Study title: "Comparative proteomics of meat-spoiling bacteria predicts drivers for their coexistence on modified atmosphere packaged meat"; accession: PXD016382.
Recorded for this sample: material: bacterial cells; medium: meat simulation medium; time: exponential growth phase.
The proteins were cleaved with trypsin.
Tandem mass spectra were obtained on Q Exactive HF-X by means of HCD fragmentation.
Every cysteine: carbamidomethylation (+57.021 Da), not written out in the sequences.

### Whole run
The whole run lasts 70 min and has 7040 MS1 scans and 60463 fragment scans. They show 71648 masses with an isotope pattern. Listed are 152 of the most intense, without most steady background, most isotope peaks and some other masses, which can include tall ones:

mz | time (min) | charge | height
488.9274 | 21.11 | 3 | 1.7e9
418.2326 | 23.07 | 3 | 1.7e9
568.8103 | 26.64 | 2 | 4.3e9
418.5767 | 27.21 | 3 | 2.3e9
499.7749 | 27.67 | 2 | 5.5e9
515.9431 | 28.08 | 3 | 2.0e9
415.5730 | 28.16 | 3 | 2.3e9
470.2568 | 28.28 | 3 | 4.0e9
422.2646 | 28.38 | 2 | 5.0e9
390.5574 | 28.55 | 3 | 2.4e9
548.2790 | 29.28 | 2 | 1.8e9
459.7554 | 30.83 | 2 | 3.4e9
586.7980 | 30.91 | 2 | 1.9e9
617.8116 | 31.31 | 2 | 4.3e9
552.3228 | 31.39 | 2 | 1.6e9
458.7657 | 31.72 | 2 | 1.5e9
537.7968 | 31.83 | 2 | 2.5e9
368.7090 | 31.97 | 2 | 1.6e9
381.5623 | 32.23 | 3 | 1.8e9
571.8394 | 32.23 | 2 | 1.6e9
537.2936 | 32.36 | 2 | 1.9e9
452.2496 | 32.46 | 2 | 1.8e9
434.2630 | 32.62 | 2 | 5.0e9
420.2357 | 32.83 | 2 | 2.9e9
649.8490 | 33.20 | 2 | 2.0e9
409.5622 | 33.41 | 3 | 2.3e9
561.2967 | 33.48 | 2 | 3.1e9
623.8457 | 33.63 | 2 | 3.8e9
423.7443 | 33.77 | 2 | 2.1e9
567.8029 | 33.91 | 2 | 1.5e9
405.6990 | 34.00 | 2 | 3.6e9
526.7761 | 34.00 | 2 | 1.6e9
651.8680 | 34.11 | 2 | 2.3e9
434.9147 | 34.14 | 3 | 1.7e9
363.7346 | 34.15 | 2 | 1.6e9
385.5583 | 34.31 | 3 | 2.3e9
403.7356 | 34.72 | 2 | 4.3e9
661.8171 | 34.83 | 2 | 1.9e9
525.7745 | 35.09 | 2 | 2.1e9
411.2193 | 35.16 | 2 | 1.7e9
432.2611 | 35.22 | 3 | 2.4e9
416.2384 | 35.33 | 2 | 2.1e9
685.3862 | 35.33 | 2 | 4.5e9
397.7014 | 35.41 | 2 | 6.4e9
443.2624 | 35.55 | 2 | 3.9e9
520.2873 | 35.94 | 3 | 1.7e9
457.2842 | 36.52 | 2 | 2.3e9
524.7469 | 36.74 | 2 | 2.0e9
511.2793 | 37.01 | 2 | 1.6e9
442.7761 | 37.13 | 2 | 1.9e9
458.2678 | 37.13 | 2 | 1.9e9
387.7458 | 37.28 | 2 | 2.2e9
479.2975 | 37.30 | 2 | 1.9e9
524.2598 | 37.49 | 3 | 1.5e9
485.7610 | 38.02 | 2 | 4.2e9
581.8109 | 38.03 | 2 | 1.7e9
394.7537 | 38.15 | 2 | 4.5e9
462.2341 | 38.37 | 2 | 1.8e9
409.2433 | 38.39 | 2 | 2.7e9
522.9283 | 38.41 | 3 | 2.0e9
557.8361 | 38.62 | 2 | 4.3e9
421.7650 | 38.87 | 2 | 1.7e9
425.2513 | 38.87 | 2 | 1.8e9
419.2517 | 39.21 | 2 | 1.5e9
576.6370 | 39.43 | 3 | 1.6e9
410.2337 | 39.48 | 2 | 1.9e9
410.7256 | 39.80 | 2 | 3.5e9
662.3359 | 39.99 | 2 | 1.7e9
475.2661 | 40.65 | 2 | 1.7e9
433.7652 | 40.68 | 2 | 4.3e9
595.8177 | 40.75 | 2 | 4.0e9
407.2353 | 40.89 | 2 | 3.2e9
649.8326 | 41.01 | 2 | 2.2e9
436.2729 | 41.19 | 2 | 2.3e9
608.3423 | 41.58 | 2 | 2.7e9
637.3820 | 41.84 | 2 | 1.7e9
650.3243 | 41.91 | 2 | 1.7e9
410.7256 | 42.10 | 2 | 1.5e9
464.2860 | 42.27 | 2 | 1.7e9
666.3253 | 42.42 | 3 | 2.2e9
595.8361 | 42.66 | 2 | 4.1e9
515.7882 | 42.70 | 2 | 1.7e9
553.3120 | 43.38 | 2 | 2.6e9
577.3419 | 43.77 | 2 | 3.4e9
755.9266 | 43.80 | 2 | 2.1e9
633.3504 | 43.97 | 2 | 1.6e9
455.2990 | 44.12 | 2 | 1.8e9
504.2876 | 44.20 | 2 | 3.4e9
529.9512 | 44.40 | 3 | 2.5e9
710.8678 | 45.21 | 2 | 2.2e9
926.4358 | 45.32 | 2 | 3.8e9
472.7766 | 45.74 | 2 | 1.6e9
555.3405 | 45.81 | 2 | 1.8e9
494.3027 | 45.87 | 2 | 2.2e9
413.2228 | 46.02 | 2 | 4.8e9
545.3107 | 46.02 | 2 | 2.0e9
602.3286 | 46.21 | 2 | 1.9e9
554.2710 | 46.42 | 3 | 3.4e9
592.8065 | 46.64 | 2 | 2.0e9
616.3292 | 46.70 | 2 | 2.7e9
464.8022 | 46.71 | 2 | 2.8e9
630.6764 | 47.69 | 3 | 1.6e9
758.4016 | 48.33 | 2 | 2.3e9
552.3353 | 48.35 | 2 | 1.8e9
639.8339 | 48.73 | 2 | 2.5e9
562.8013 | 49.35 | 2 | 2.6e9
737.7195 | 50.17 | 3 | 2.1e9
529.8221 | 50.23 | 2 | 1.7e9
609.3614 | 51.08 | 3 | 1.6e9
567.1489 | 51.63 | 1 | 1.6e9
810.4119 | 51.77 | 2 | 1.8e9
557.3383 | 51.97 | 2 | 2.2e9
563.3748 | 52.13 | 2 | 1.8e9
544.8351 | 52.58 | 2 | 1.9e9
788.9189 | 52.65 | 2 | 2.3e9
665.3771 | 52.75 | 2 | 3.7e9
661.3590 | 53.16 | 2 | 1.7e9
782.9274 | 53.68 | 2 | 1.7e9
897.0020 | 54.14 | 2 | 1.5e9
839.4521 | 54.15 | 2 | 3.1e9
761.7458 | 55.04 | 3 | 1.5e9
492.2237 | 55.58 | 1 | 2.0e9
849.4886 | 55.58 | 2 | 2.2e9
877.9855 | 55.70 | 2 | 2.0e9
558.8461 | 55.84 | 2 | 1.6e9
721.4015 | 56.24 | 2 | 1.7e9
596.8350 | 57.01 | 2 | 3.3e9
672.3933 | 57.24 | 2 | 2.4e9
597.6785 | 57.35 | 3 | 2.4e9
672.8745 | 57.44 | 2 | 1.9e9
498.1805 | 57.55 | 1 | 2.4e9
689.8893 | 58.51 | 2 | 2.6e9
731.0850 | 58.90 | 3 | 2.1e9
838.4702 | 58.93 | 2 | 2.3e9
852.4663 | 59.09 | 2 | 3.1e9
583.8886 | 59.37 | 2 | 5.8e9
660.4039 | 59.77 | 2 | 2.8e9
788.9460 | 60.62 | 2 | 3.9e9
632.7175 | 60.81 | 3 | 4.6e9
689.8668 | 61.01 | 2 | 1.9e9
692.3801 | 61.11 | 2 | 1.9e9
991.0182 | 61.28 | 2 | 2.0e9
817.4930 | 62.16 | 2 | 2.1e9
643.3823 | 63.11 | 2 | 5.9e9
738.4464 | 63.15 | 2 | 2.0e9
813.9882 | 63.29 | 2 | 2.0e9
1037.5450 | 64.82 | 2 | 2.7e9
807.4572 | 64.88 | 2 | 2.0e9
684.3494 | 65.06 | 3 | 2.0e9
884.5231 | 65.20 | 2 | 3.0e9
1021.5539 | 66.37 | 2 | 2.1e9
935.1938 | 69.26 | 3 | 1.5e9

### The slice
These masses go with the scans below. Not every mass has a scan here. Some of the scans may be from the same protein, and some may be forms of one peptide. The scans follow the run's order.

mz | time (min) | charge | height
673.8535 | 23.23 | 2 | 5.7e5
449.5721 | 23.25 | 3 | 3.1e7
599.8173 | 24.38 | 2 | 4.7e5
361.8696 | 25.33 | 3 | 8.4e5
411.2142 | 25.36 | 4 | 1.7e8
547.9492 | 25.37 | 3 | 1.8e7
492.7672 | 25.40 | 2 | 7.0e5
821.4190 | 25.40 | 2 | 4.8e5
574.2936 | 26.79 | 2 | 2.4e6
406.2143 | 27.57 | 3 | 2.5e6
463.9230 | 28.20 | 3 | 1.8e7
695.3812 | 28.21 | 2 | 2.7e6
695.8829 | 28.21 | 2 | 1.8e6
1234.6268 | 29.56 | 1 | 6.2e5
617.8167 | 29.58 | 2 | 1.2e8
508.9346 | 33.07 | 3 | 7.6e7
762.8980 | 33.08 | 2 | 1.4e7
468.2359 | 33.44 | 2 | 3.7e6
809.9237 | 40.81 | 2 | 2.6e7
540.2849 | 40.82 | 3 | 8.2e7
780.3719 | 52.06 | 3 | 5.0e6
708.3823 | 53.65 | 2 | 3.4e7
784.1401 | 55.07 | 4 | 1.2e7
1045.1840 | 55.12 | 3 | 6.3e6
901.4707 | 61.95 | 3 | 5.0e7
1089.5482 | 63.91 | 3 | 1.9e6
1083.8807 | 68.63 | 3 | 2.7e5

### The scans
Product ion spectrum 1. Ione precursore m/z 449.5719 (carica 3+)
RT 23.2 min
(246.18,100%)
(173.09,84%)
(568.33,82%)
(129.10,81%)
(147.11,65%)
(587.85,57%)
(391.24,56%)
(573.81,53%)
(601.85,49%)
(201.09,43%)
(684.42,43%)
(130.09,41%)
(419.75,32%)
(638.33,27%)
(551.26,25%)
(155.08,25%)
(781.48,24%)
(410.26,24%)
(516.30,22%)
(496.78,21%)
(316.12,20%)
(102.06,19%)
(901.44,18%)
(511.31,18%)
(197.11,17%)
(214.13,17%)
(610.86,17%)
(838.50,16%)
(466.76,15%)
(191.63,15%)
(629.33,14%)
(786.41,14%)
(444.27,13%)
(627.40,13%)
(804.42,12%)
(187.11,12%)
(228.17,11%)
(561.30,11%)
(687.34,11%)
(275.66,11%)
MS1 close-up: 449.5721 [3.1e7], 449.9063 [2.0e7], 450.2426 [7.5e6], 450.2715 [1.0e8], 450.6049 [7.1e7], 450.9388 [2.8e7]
Potential peptides: {"AEDVKDKAEDVK": "very high, 99%"}
Peak labels: [(102.06, "immonium E"), (129.10, "y1-H2O"), (130.09, "y1-NH3"), (147.11, "y1"), (173.09, "a2"), (201.09, "b2"), (228.17, "y2-H2O"), (246.18, "y2"), (316.12, "b3"), (466.76, "y8++"), (516.30, "y9++"), (551.26, "b10++"), (561.30, "y5"), (573.81, "y10++"), (629.33, "y11-H2O++"), (638.33, "y11++"), (786.41, "b7"), (804.42, "y7")]
Probable co-eluting peptide: GRPVTGPGNRPLK/3 at m/z 450.27, with b2 214.13, b4 410.26, b5 511.31, b6 568.33, y5 627.40, y6 684.42, y7 781.48, y8 838.50

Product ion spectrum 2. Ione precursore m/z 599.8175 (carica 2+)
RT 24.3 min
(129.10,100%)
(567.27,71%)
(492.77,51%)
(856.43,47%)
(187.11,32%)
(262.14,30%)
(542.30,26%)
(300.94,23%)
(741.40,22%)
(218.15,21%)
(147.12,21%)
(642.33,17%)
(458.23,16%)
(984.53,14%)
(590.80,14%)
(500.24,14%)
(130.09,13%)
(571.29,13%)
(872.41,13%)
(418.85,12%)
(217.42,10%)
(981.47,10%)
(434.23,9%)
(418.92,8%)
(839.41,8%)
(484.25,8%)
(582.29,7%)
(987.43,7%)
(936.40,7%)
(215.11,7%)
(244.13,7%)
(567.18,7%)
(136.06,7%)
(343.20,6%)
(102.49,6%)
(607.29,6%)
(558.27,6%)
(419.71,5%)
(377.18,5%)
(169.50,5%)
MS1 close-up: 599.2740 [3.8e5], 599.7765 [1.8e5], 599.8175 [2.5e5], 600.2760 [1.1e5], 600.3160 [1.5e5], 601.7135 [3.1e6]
Potential peptides: {"DVKDVAHSEAK": "very high, 99%"}
Peak labels: [(129.10, "y1-H2O"), (130.09, "y1-NH3"), (147.12, "y1"), (187.11, "a2"), (215.11, "b2"), (218.15, "y2"), (244.13, "int. KD"), (343.20, "b3"), (419.71, "y8-H2O++"), (434.23, "y4"), (458.23, "b4"), (484.25, "y9-NH3++"), (492.77, "y9++"), (542.30, "y10++"), (571.29, "y5"), (590.80, "p-H2O++"), (642.33, "y6"), (741.40, "y7"), (856.43, "y8"), (981.47, "b9"), (984.53, "y9")]

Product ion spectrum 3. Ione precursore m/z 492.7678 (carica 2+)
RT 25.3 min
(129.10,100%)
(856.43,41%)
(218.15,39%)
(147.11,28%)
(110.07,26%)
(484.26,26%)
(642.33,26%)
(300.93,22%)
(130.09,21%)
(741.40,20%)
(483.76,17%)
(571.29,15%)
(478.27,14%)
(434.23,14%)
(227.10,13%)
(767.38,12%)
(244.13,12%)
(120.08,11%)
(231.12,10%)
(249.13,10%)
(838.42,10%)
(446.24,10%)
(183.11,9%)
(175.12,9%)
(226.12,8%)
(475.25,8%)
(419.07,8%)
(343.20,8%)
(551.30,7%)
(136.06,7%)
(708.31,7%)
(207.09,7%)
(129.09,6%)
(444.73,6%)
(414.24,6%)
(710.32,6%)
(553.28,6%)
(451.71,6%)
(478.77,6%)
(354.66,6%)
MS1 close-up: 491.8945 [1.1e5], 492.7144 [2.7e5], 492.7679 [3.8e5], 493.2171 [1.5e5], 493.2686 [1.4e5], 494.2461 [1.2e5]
Compared with scan 2, the neutral mass is about 214.10 Da lighter. Recurring here: scan 2's y1, y2, y4, y5, y6, y7 and y8. Moved by the same mass: that scan's b4 to 244.13 (b2 here), b9 to 767.38 (b7 here).
Potential peptides: {"KDVAHSEAK": "very high, 99%"}
Peak labels: [(110.07, "immonium H"), (129.10, "y1-H2O"), (130.09, "y1-NH3"), (147.11, "y1"), (218.15, "y2"), (226.12, "b2-H2O"), (227.10, "b2-NH3"), (244.13, "b2"), (343.20, "b3"), (414.24, "b4"), (434.23, "y4"), (483.76, "p-H2O++"), (484.26, "p-NH3++"), (551.30, "b5"), (553.28, "y5-H2O"), (571.29, "y5"), (642.33, "y6"), (741.40, "y7"), (767.38, "b7"), (838.42, "b8"), (856.43, "y8")]

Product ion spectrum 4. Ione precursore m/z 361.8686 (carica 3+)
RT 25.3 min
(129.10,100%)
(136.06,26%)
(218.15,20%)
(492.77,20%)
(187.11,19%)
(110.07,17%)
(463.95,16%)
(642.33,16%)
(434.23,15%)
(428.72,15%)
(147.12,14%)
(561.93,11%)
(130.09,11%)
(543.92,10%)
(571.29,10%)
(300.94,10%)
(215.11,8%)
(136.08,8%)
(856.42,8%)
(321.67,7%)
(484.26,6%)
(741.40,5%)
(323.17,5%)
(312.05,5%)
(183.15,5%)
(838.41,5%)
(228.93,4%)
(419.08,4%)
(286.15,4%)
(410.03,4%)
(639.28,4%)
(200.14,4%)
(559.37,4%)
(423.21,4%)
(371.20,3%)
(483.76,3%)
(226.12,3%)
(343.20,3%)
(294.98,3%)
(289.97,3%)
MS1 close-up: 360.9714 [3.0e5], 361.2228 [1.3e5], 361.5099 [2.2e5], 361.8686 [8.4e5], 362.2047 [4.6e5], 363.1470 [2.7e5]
Against scan 3, this peptide measures about 99.06 Da heavier. Recurring here: scan 3's y1, y2, y4, y5, y6, y7 and y8. Moved by the same mass: that scan's b2 to 343.20 (b3 here).
Potential peptides: {"VKDVAHSEAK": "very high, 99%"}
Peak labels: [(110.07, "immonium H"), (129.10, "y1-H2O"), (130.09, "y1-NH3"), (147.12, "y1"), (200.14, "y2-H2O"), (218.15, "y2"), (286.15, "y5++"), (321.67, "y6++"), (343.20, "b3"), (371.20, "y7++"), (423.21, "int. DVAH"), (428.72, "y8++"), (434.23, "y4"), (483.76, "y9-H2O++"), (484.26, "y9-NH3++"), (492.77, "y9++"), (571.29, "y5"), (642.33, "y6"), (741.40, "y7"), (838.41, "y8-H2O"), (856.42, "y8")]

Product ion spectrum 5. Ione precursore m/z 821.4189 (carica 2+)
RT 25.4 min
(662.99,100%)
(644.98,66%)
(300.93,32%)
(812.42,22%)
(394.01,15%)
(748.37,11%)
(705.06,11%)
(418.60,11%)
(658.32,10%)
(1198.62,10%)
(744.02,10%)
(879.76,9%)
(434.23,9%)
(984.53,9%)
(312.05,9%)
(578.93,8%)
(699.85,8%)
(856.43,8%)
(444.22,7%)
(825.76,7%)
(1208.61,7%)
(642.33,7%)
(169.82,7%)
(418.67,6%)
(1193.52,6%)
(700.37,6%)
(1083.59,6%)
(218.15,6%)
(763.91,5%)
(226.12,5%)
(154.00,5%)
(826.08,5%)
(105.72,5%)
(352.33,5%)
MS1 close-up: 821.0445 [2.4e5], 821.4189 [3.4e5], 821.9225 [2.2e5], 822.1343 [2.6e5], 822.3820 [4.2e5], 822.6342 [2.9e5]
Relative to scan 2, this peptide measures about 443.20 Da heavier. Recurring here: scan 2's y2, y4, y6, y8 and y9. Moved by the same mass, divided by the ion's charge: that scan's b2 to 658.32 (b6 here), y10++ to 763.91 (y14++ here).
Potential peptides: {"DKAEDVKDVAHSEAK": "very high, 99%"}
Peak labels: [(218.15, "y2"), (226.12, "b2-H2O"), (434.23, "y4"), (444.22, "b4"), (642.33, "y6"), (658.32, "b6"), (699.85, "y13++"), (748.37, "b14++"), (763.91, "y14++"), (812.42, "p-H2O++"), (856.43, "y8"), (984.53, "y9"), (1083.59, "y10"), (1198.62, "y11"), (1208.61, "b11")]

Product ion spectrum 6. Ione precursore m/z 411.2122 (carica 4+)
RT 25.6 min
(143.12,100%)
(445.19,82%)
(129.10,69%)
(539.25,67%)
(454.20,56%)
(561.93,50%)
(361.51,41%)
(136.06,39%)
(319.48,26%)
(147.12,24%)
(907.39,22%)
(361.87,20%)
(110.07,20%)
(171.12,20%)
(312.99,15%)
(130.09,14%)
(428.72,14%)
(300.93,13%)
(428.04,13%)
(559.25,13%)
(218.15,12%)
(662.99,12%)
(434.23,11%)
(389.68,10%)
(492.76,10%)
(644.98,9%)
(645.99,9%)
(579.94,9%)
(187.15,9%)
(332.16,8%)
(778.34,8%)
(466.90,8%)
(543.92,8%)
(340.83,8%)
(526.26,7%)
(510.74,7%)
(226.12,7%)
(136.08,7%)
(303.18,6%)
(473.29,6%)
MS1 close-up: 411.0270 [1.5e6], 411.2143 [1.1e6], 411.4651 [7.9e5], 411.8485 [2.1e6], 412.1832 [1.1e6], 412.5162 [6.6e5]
Compared with scan 2, the neutral mass is about 443.20 Da heavier. Shared peaks include that scan's y1, y2, y4 and y9++.
Potential peptides: {"DKAEDVKDVAHSEAK": "very high, 99%"}
Peak labels: [(110.07, "immonium H"), (129.10, "y1-H2O"), (130.09, "y1-NH3"), (147.12, "y1"), (218.15, "y2"), (226.12, "b2-H2O"), (361.87, "y10+++"), (428.72, "y8++"), (434.23, "y4"), (466.90, "y13+++"), (492.76, "y9++"), (559.25, "b5")]

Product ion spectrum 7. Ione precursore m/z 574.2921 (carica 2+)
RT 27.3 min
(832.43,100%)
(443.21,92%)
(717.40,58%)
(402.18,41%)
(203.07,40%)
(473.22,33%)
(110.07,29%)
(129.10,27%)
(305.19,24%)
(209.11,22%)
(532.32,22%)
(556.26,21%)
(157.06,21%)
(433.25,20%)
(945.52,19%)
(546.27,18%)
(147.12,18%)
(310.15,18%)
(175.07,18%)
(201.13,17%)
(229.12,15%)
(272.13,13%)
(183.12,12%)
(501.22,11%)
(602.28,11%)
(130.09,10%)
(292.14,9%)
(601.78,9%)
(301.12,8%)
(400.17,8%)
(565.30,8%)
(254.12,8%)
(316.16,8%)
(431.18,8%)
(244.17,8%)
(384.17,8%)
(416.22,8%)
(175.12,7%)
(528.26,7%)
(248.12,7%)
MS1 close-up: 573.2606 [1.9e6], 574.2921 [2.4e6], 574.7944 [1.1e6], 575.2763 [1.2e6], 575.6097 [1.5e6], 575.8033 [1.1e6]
Potential peptides: {"SDIN[+0.9840]GQVQSAK": "very high, 99%"}
Peak labels: [(129.10, "y1-H2O"), (130.09, "y1-NH3"), (147.12, "y1"), (175.07, "a2"), (201.13, "y2-NH3"), (203.07, "b2"), (229.12, "int. DI"), (301.12, "int. N[+0.9840]GQ"), (305.19, "y3"), (316.16, "b3"), (416.22, "y4-NH3"), (431.18, "b4"), (433.25, "y4"), (532.32, "y5"), (717.40, "y7"), (832.43, "y8"), (945.52, "y9")]

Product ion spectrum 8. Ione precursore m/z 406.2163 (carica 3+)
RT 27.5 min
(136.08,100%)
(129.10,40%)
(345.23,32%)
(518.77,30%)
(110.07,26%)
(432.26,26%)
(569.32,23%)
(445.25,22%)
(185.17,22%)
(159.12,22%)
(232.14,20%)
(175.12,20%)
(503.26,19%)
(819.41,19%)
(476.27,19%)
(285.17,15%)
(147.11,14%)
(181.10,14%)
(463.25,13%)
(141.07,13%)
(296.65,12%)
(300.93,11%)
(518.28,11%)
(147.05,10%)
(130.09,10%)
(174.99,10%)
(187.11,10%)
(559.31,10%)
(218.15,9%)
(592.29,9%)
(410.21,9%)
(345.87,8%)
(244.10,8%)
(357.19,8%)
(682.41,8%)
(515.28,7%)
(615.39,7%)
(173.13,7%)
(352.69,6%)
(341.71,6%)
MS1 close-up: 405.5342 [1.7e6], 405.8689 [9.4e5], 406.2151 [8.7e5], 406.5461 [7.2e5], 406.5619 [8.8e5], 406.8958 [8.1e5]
Potential peptides: {"YQNELHGTVR": "high, 90%"}
Peak labels: [(110.07, "immonium H"), (136.08, "immonium Y"), (175.12, "y1"), (244.10, "int. NE"), (285.17, "y5++"), (341.71, "y6++"), (432.26, "y4"), (463.25, "y8++"), (518.28, "y9-H2O++"), (518.77, "y9-NH3++"), (569.32, "y5"), (682.41, "y6")]

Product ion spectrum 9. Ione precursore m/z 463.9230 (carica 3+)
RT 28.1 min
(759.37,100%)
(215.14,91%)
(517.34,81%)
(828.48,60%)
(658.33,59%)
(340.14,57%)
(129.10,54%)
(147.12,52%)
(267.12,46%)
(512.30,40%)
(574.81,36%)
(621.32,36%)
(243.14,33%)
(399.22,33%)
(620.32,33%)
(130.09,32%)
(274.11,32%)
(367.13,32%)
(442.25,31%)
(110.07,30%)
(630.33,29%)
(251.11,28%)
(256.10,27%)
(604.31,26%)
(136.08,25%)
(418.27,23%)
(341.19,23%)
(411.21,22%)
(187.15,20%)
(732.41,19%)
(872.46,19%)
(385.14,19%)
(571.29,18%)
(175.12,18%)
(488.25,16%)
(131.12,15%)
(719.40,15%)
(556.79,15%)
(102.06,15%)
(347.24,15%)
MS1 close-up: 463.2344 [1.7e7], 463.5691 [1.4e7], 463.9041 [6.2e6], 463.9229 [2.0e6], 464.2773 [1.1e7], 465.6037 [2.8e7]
Potential peptides: {"IQTDSLKEQTAR": "high, 90%"}
Peak labels: [(175.12, "y1"), (574.81, "y10++"), (604.31, "y5"), (630.33, "y11-NH3++"), (732.41, "y6")]

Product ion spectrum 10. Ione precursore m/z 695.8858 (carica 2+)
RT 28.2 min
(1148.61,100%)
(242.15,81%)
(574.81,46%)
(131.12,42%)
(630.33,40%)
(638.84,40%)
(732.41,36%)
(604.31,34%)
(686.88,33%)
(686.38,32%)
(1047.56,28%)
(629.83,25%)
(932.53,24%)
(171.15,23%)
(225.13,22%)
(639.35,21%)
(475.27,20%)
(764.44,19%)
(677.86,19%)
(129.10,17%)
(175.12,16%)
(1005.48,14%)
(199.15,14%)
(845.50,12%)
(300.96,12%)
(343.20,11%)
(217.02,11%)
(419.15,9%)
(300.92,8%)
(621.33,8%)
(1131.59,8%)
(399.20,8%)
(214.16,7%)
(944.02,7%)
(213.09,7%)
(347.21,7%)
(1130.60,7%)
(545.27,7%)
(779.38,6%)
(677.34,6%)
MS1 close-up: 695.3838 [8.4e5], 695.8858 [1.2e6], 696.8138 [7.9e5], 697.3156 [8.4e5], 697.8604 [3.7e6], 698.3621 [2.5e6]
Potential peptides: {"IQTDSLKEQTAR with an M+1 precursor": "very high, 99%"}
Peak labels: [(175.12, "y1"), (214.16, "a2"), (225.13, "b2-NH3"), (242.15, "b2"), (343.20, "b3"), (347.21, "y3"), (475.27, "y4"), (545.27, "b5"), (574.81, "y10++"), (604.31, "y5"), (629.83, "y11-H2O++"), (630.33, "y11-NH3++"), (638.84, "y11++"), (686.38, "p-H2O++"), (686.88, "p-NH3++"), (732.41, "y6"), (845.50, "y7"), (932.53, "y8"), (1047.56, "y9"), (1130.60, "y10-H2O"), (1131.59, "y10-NH3"), (1148.61, "y10")]

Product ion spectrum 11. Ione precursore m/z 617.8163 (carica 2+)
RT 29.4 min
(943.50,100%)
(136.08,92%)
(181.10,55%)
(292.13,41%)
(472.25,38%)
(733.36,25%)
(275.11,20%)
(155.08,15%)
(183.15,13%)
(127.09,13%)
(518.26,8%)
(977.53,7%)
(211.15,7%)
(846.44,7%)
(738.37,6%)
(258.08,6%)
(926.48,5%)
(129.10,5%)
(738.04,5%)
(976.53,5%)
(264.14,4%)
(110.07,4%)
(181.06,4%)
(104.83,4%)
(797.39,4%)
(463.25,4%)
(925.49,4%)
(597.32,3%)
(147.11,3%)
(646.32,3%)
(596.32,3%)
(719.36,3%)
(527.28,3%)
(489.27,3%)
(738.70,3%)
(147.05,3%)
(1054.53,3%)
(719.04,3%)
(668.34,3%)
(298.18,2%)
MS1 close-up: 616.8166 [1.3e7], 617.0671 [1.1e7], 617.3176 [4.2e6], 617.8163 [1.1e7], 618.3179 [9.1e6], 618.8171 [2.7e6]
Potential peptides: {"YQPLSQGNAEK": "very high, 99%"}
Peak labels: [(129.10, "y1-H2O"), (136.08, "immonium Y"), (147.11, "y1"), (183.15, "int. PL-CO"), (211.15, "int. PL"), (264.14, "a2"), (275.11, "b2-NH3"), (292.13, "b2"), (298.18, "int. PLS"), (463.25, "y9-H2O++"), (472.25, "y9++"), (518.26, "y5"), (527.28, "y10-H2O++"), (646.32, "y6"), (733.36, "y7"), (846.44, "y8"), (925.49, "y9-H2O"), (926.48, "y9-NH3"), (943.50, "y9"), (1054.53, "y10-NH3")]

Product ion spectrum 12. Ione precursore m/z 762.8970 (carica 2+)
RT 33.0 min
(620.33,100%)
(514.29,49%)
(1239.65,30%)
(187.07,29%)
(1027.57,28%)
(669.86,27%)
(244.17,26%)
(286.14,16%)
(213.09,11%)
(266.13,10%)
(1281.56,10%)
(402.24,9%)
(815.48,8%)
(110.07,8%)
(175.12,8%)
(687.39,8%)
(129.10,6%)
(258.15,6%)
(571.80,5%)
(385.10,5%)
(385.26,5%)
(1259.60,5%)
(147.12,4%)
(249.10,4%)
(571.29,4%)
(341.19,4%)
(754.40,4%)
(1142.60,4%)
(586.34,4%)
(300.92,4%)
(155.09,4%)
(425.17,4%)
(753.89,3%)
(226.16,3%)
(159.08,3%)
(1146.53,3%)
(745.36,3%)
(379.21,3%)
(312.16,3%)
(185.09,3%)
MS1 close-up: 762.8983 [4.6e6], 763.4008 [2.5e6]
Potential peptides: {"GEVPDPDKTSNPIR": "very high, 99%"}
Peak labels: [(159.08, "a2"), (175.12, "y1"), (185.09, "int. PD-CO"), (187.07, "b2"), (213.09, "int. PD"), (258.15, "a3"), (286.14, "b3"), (312.16, "int. VPD"), (341.19, "int. PDK"), (385.26, "y3"), (425.17, "int. PDPD"), (514.29, "y9++"), (571.80, "y10++"), (586.34, "y5"), (620.33, "y11++"), (669.86, "y12++"), (687.39, "y6"), (753.89, "p-H2O++"), (754.40, "p-H2O++ iso1"), (815.48, "y7"), (1027.57, "y9"), (1142.60, "y10"), (1239.65, "y11")]

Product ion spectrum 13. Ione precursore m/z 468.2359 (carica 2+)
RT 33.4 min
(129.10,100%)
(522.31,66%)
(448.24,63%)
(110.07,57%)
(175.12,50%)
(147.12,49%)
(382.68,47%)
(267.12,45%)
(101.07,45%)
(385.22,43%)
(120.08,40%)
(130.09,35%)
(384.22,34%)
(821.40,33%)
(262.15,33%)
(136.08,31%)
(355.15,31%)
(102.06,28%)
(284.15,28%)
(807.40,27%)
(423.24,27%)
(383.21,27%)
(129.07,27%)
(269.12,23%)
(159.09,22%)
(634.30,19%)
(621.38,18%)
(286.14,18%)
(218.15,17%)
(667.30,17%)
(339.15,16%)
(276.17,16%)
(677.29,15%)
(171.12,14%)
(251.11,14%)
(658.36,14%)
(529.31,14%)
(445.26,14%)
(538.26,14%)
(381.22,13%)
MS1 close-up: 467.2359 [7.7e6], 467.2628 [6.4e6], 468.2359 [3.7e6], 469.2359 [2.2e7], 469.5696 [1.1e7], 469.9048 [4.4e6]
Potential peptides: {"GAELSD[-18.0106]YAK": "low, 40%", "GAELS[-18.0106]DYAK": "very low, 30%", "GAE[-18.0106]LSDYAK": "very low, 20%"}
Peak labels (top candidate): [(101.07, "a2"), (102.06, "immonium E"), (129.07, "b2"), (129.10, "y1-H2O"), (130.09, "y1-NH3"), (136.08, "immonium Y"), (147.12, "y1"), (218.15, "y2"), (381.22, "y3"), (807.40, "y7")]

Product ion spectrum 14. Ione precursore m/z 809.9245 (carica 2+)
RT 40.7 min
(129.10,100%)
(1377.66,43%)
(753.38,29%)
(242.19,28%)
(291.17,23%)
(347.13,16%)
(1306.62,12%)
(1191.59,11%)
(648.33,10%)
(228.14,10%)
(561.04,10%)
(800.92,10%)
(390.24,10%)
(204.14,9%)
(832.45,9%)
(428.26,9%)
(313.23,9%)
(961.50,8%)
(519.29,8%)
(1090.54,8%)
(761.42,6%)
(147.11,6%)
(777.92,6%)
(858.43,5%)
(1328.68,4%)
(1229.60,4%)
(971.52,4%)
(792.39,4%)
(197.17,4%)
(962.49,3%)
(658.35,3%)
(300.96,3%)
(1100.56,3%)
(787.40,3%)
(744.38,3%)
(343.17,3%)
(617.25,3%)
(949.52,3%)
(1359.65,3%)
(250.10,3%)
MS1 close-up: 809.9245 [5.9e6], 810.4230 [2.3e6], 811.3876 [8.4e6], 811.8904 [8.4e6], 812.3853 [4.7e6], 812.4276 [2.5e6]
Potential peptides: {"IKADTEEAIEEVSGK": "very high, 99%"}
Peak labels: [(129.10, "y1-H2O"), (147.11, "y1"), (204.14, "y2"), (242.19, "b2"), (291.17, "y3"), (313.23, "b3"), (390.24, "y4"), (428.26, "b4"), (519.29, "y5"), (648.33, "y6"), (658.35, "b6"), (753.38, "y14++"), (761.42, "y7"), (787.40, "b7"), (800.92, "p-H2O++"), (832.45, "y8"), (858.43, "b8"), (961.50, "y9"), (971.52, "b9"), (1090.54, "y10"), (1100.56, "b10"), (1191.59, "y11"), (1229.60, "b11"), (1306.62, "y12"), (1328.68, "b12"), (1359.65, "y13-H2O"), (1377.66, "y13")]

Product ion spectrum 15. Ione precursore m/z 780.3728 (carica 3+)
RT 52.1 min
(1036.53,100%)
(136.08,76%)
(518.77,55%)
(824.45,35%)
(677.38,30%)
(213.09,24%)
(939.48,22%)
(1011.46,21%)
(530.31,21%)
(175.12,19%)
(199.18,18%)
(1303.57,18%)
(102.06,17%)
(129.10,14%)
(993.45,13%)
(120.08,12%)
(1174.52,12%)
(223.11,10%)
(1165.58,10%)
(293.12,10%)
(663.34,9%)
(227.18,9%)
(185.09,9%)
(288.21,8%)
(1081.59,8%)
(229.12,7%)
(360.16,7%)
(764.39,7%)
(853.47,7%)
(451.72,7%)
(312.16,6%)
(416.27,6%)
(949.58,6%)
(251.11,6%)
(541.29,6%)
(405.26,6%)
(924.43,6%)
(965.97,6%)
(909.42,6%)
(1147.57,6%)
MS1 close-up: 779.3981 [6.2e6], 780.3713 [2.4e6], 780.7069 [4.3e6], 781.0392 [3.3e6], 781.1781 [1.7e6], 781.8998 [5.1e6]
Potential peptides: {"KYIEETCSYEPDFFNQIR": "very high, 99%"}
Peak labels: [(102.06, "immonium E"), (120.08, "immonium F"), (136.08, "immonium Y"), (175.12, "y1"), (185.09, "int. PD-CO"), (213.09, "int. PD"), (223.11, "int. SY-CO"), (251.11, "int. SY"), (288.21, "y2"), (293.12, "int. YE"), (360.16, "int. PDF"), (405.26, "b3"), (416.27, "y3"), (518.77, "y8++"), (530.31, "y4"), (663.34, "b5"), (677.38, "y5"), (764.39, "b6"), (824.45, "y6"), (924.43, "b7"), (939.48, "y7"), (993.45, "b8-H2O"), (1011.46, "b8"), (1036.53, "y8"), (1147.57, "y9-H2O"), (1165.58, "y9"), (1174.52, "b9"), (1303.57, "b10")]

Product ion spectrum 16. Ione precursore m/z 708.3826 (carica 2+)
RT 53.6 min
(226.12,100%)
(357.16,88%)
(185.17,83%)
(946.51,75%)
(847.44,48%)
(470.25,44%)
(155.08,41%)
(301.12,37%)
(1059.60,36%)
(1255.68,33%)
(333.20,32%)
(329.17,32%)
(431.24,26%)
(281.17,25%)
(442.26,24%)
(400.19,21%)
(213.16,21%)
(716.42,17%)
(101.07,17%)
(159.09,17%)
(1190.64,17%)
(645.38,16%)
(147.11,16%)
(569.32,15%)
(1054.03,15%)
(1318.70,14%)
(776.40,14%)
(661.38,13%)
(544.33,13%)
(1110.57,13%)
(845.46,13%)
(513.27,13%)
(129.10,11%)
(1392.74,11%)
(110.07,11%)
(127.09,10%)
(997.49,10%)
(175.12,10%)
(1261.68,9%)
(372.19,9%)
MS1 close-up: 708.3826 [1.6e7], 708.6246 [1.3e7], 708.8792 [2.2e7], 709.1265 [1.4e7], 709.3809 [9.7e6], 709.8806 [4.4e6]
Potential peptides: {"PGAMIVADNTLWK": "very high, 99%"}
Peak labels: [(127.09, "a2"), (129.10, "y1-H2O"), (147.11, "y1"), (155.08, "b2"), (159.09, "immonium W"), (185.17, "int. IV-CO"), (213.16, "int. IV"), (226.12, "b3"), (301.12, "int. ADN"), (329.17, "a4"), (333.20, "y2"), (357.16, "b4"), (400.19, "int. VADN"), (442.26, "a5"), (470.25, "b5"), (569.32, "b6"), (661.38, "y5"), (776.40, "y6"), (847.44, "y7"), (946.51, "y8"), (1059.60, "y9"), (1190.64, "y10"), (1261.68, "y11"), (1318.70, "y12")]

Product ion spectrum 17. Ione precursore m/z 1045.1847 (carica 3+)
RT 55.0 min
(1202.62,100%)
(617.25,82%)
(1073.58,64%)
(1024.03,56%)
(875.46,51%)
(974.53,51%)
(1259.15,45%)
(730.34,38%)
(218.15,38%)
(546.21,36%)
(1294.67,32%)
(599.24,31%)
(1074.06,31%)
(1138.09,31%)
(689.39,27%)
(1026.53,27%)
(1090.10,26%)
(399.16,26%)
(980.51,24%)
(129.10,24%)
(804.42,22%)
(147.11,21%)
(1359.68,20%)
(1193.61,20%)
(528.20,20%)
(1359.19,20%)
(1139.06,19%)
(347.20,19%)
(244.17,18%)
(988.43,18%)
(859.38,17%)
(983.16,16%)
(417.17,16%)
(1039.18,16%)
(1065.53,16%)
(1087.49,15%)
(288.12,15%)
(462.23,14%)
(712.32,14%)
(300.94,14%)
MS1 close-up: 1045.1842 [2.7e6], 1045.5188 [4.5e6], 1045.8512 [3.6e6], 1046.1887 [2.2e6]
Potential peptides: {"ADTEEAIEEVSGKVEDTQEVVADKVDEAK": "very high, 99%"}
Peak labels: [(129.10, "y1-H2O"), (147.11, "y1"), (218.15, "y2"), (288.12, "b3"), (347.20, "y3"), (399.16, "b4-H2O"), (417.17, "b4"), (462.23, "y4"), (528.20, "b5-H2O"), (546.21, "b5"), (599.24, "b6-H2O"), (617.25, "b6"), (689.39, "y6"), (712.32, "b7-H2O"), (730.34, "b7"), (804.42, "y7"), (859.38, "b8"), (875.46, "y8"), (974.53, "y9"), (980.51, "y18++"), (983.16, "y27+++"), (988.43, "b9"), (1024.03, "y19++"), (1039.18, "p-H2O+++"), (1087.49, "b10"), (1138.09, "y21++"), (1193.61, "y22-H2O++"), (1202.62, "y22++"), (1259.15, "y23++"), (1294.67, "y24++"), (1359.19, "y25++")]

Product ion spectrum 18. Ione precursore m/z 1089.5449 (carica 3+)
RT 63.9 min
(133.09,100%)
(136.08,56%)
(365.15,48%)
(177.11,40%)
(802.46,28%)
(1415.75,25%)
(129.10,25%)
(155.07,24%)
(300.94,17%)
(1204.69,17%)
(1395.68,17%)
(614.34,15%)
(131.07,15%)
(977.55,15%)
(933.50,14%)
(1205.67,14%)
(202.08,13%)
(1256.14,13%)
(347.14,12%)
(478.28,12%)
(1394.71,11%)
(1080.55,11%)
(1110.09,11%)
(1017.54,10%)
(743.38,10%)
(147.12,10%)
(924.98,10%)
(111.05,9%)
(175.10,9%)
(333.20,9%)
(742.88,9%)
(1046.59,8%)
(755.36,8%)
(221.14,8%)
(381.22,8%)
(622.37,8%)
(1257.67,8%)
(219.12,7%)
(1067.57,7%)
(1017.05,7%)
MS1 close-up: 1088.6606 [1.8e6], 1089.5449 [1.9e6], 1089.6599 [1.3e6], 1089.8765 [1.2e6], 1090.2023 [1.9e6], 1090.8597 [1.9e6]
Potential peptides: {"NSYINYYEWALSM[+15.9949]AKPGAMIVADNTLWK with an M+1 precursor": "high, 85%", "anything else": "very low, 15%"}
Peak labels: [(129.10, "y1-H2O"), (136.08, "immonium Y"), (147.12, "y1"), (202.08, "b2"), (333.20, "y2"), (347.14, "b3-H2O"), (365.15, "b3"), (924.98, "y17++"), (1017.05, "y19++"), (1110.09, "y20++"), (1256.14, "y22++"), (1394.71, "y24++"), (1415.75, "y13")]

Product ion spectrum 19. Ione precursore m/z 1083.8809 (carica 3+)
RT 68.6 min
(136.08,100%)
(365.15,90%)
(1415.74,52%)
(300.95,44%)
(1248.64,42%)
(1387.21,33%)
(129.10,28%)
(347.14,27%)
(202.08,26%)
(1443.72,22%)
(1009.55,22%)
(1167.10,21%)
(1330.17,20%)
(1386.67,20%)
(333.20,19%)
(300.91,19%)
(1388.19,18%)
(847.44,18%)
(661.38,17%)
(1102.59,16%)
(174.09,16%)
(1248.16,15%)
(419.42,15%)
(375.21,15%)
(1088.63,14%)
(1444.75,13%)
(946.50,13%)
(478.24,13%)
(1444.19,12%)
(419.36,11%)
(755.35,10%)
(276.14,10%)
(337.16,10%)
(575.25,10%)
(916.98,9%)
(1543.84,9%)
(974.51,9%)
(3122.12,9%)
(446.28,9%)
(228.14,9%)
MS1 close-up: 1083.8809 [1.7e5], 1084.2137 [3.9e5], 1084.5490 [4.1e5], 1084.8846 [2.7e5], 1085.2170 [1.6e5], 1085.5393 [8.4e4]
Against scan 16, the neutral mass is about 1833.87 Da heavier. Shared peaks include that scan's y2, y5, y7 and y8.
Potential peptides: {"NSYINYYEWALSMAKPGAMIVADNTLWK": "high, 90%"}
Peak labels: [(129.10, "y1-H2O"), (136.08, "immonium Y"), (174.09, "a2"), (202.08, "b2"), (228.14, "int. IN"), (333.20, "y2"), (337.16, "a3"), (347.14, "b3-H2O"), (365.15, "b3"), (446.28, "y3"), (478.24, "b4"), (575.25, "b5-NH3"), (661.38, "y5"), (755.35, "b6"), (847.44, "y7"), (916.98, "y17++"), (946.50, "y8"), (1248.16, "y22++"), (1386.67, "y24++"), (1415.74, "y13"), (1543.84, "y14")]

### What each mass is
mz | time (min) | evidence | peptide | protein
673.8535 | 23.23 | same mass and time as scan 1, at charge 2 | AEDVKDKAEDVK | General stress protein (A0A1D2JXD2)
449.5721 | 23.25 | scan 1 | AEDVKDKAEDVK | General stress protein (A0A1D2JXD2)
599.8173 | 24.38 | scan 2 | DVKDVAHSEAK | General stress protein (A0A1D2JXD2)
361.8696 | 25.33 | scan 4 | VKDVAHSEAK | General stress protein (A0A1D2JXD2)
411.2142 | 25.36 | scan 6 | DKAEDVKDVAHSEAK | General stress protein (A0A1D2JXD2)
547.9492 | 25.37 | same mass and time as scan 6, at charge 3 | DKAEDVKDVAHSEAK | General stress protein (A0A1D2JXD2)
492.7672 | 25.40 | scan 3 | KDVAHSEAK | General stress protein (A0A1D2JXD2)
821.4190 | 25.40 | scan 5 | DKAEDVKDVAHSEAK | General stress protein (A0A1D2JXD2)
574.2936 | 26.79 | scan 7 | SDIN[+0.9840]GQVQSAK | General stress protein (A0A1D2JXD2)
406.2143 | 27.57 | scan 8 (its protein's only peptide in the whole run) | YQNELHGTVR | Putative amidohydrolase, amaA (A0A2X0QXY6) (rests on one peptide)
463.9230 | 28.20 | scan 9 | IQTDSLKEQTAR | General stress protein (A0A1D2JXD2)
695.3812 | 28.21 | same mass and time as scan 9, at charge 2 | IQTDSLKEQTAR | General stress protein (A0A1D2JXD2)
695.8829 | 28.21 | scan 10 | IQTDSLKEQTAR with an M+1 precursor | General stress protein (A0A1D2JXD2)
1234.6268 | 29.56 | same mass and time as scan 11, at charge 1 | YQPLSQGNAEK | Methyltransferase (A0A291KD83)
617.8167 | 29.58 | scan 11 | YQPLSQGNAEK | Methyltransferase (A0A291KD83)
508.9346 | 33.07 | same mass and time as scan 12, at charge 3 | GEVPDPDKTSNPIR | Methyltransferase (A0A291KD83)
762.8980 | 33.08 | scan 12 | GEVPDPDKTSNPIR | Methyltransferase (A0A291KD83)
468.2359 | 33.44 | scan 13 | GAELSD[-18.0106]YAK (site uncertain) | General stress protein (A0A1D2JXD2)
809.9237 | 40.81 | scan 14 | IKADTEEAIEEVSGK | General stress protein (A0A1D2JXD2)
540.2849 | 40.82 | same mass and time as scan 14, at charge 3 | IKADTEEAIEEVSGK | General stress protein (A0A1D2JXD2)
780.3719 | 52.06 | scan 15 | KYIEETCSYEPDFFNQIR | Methyltransferase (A0A291KD83)
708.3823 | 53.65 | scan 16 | PGAMIVADNTLWK | Methyltransferase (A0A291KD83)
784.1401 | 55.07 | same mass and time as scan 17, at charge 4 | ADTEEAIEEVSGKVEDTQEVVADKVDEAK | General stress protein (A0A1D2JXD2)
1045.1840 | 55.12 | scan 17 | ADTEEAIEEVSGKVEDTQEVVADKVDEAK | General stress protein (A0A1D2JXD2)
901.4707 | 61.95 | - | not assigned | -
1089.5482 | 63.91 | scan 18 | NSYINYYEWALSM[+15.9949]AKPGAMIVADNTLWK with an M+1 precursor | Methyltransferase (A0A291KD83)
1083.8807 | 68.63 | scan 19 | NSYINYYEWALSMAKPGAMIVADNTLWK | Methyltransferase (A0A291KD83)

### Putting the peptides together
- Scans 1, 2, 3, 4, 5, 6, 7, 9, 10, 13, 14 and 17: 10 peptides of General stress protein (CNY62_10235, A0A1D2JXD2). These scans cover residues 40-50, 64-84, 107-137 and 158-177 of its 196 residues.
- Scans 11, 12, 15, 16, 18 and 19: 5 peptides of Methyltransferase (CNY62_01220, A0A291KD83). These scans cover residues 12-29, 95-105 and 143-184 of its 216 residues.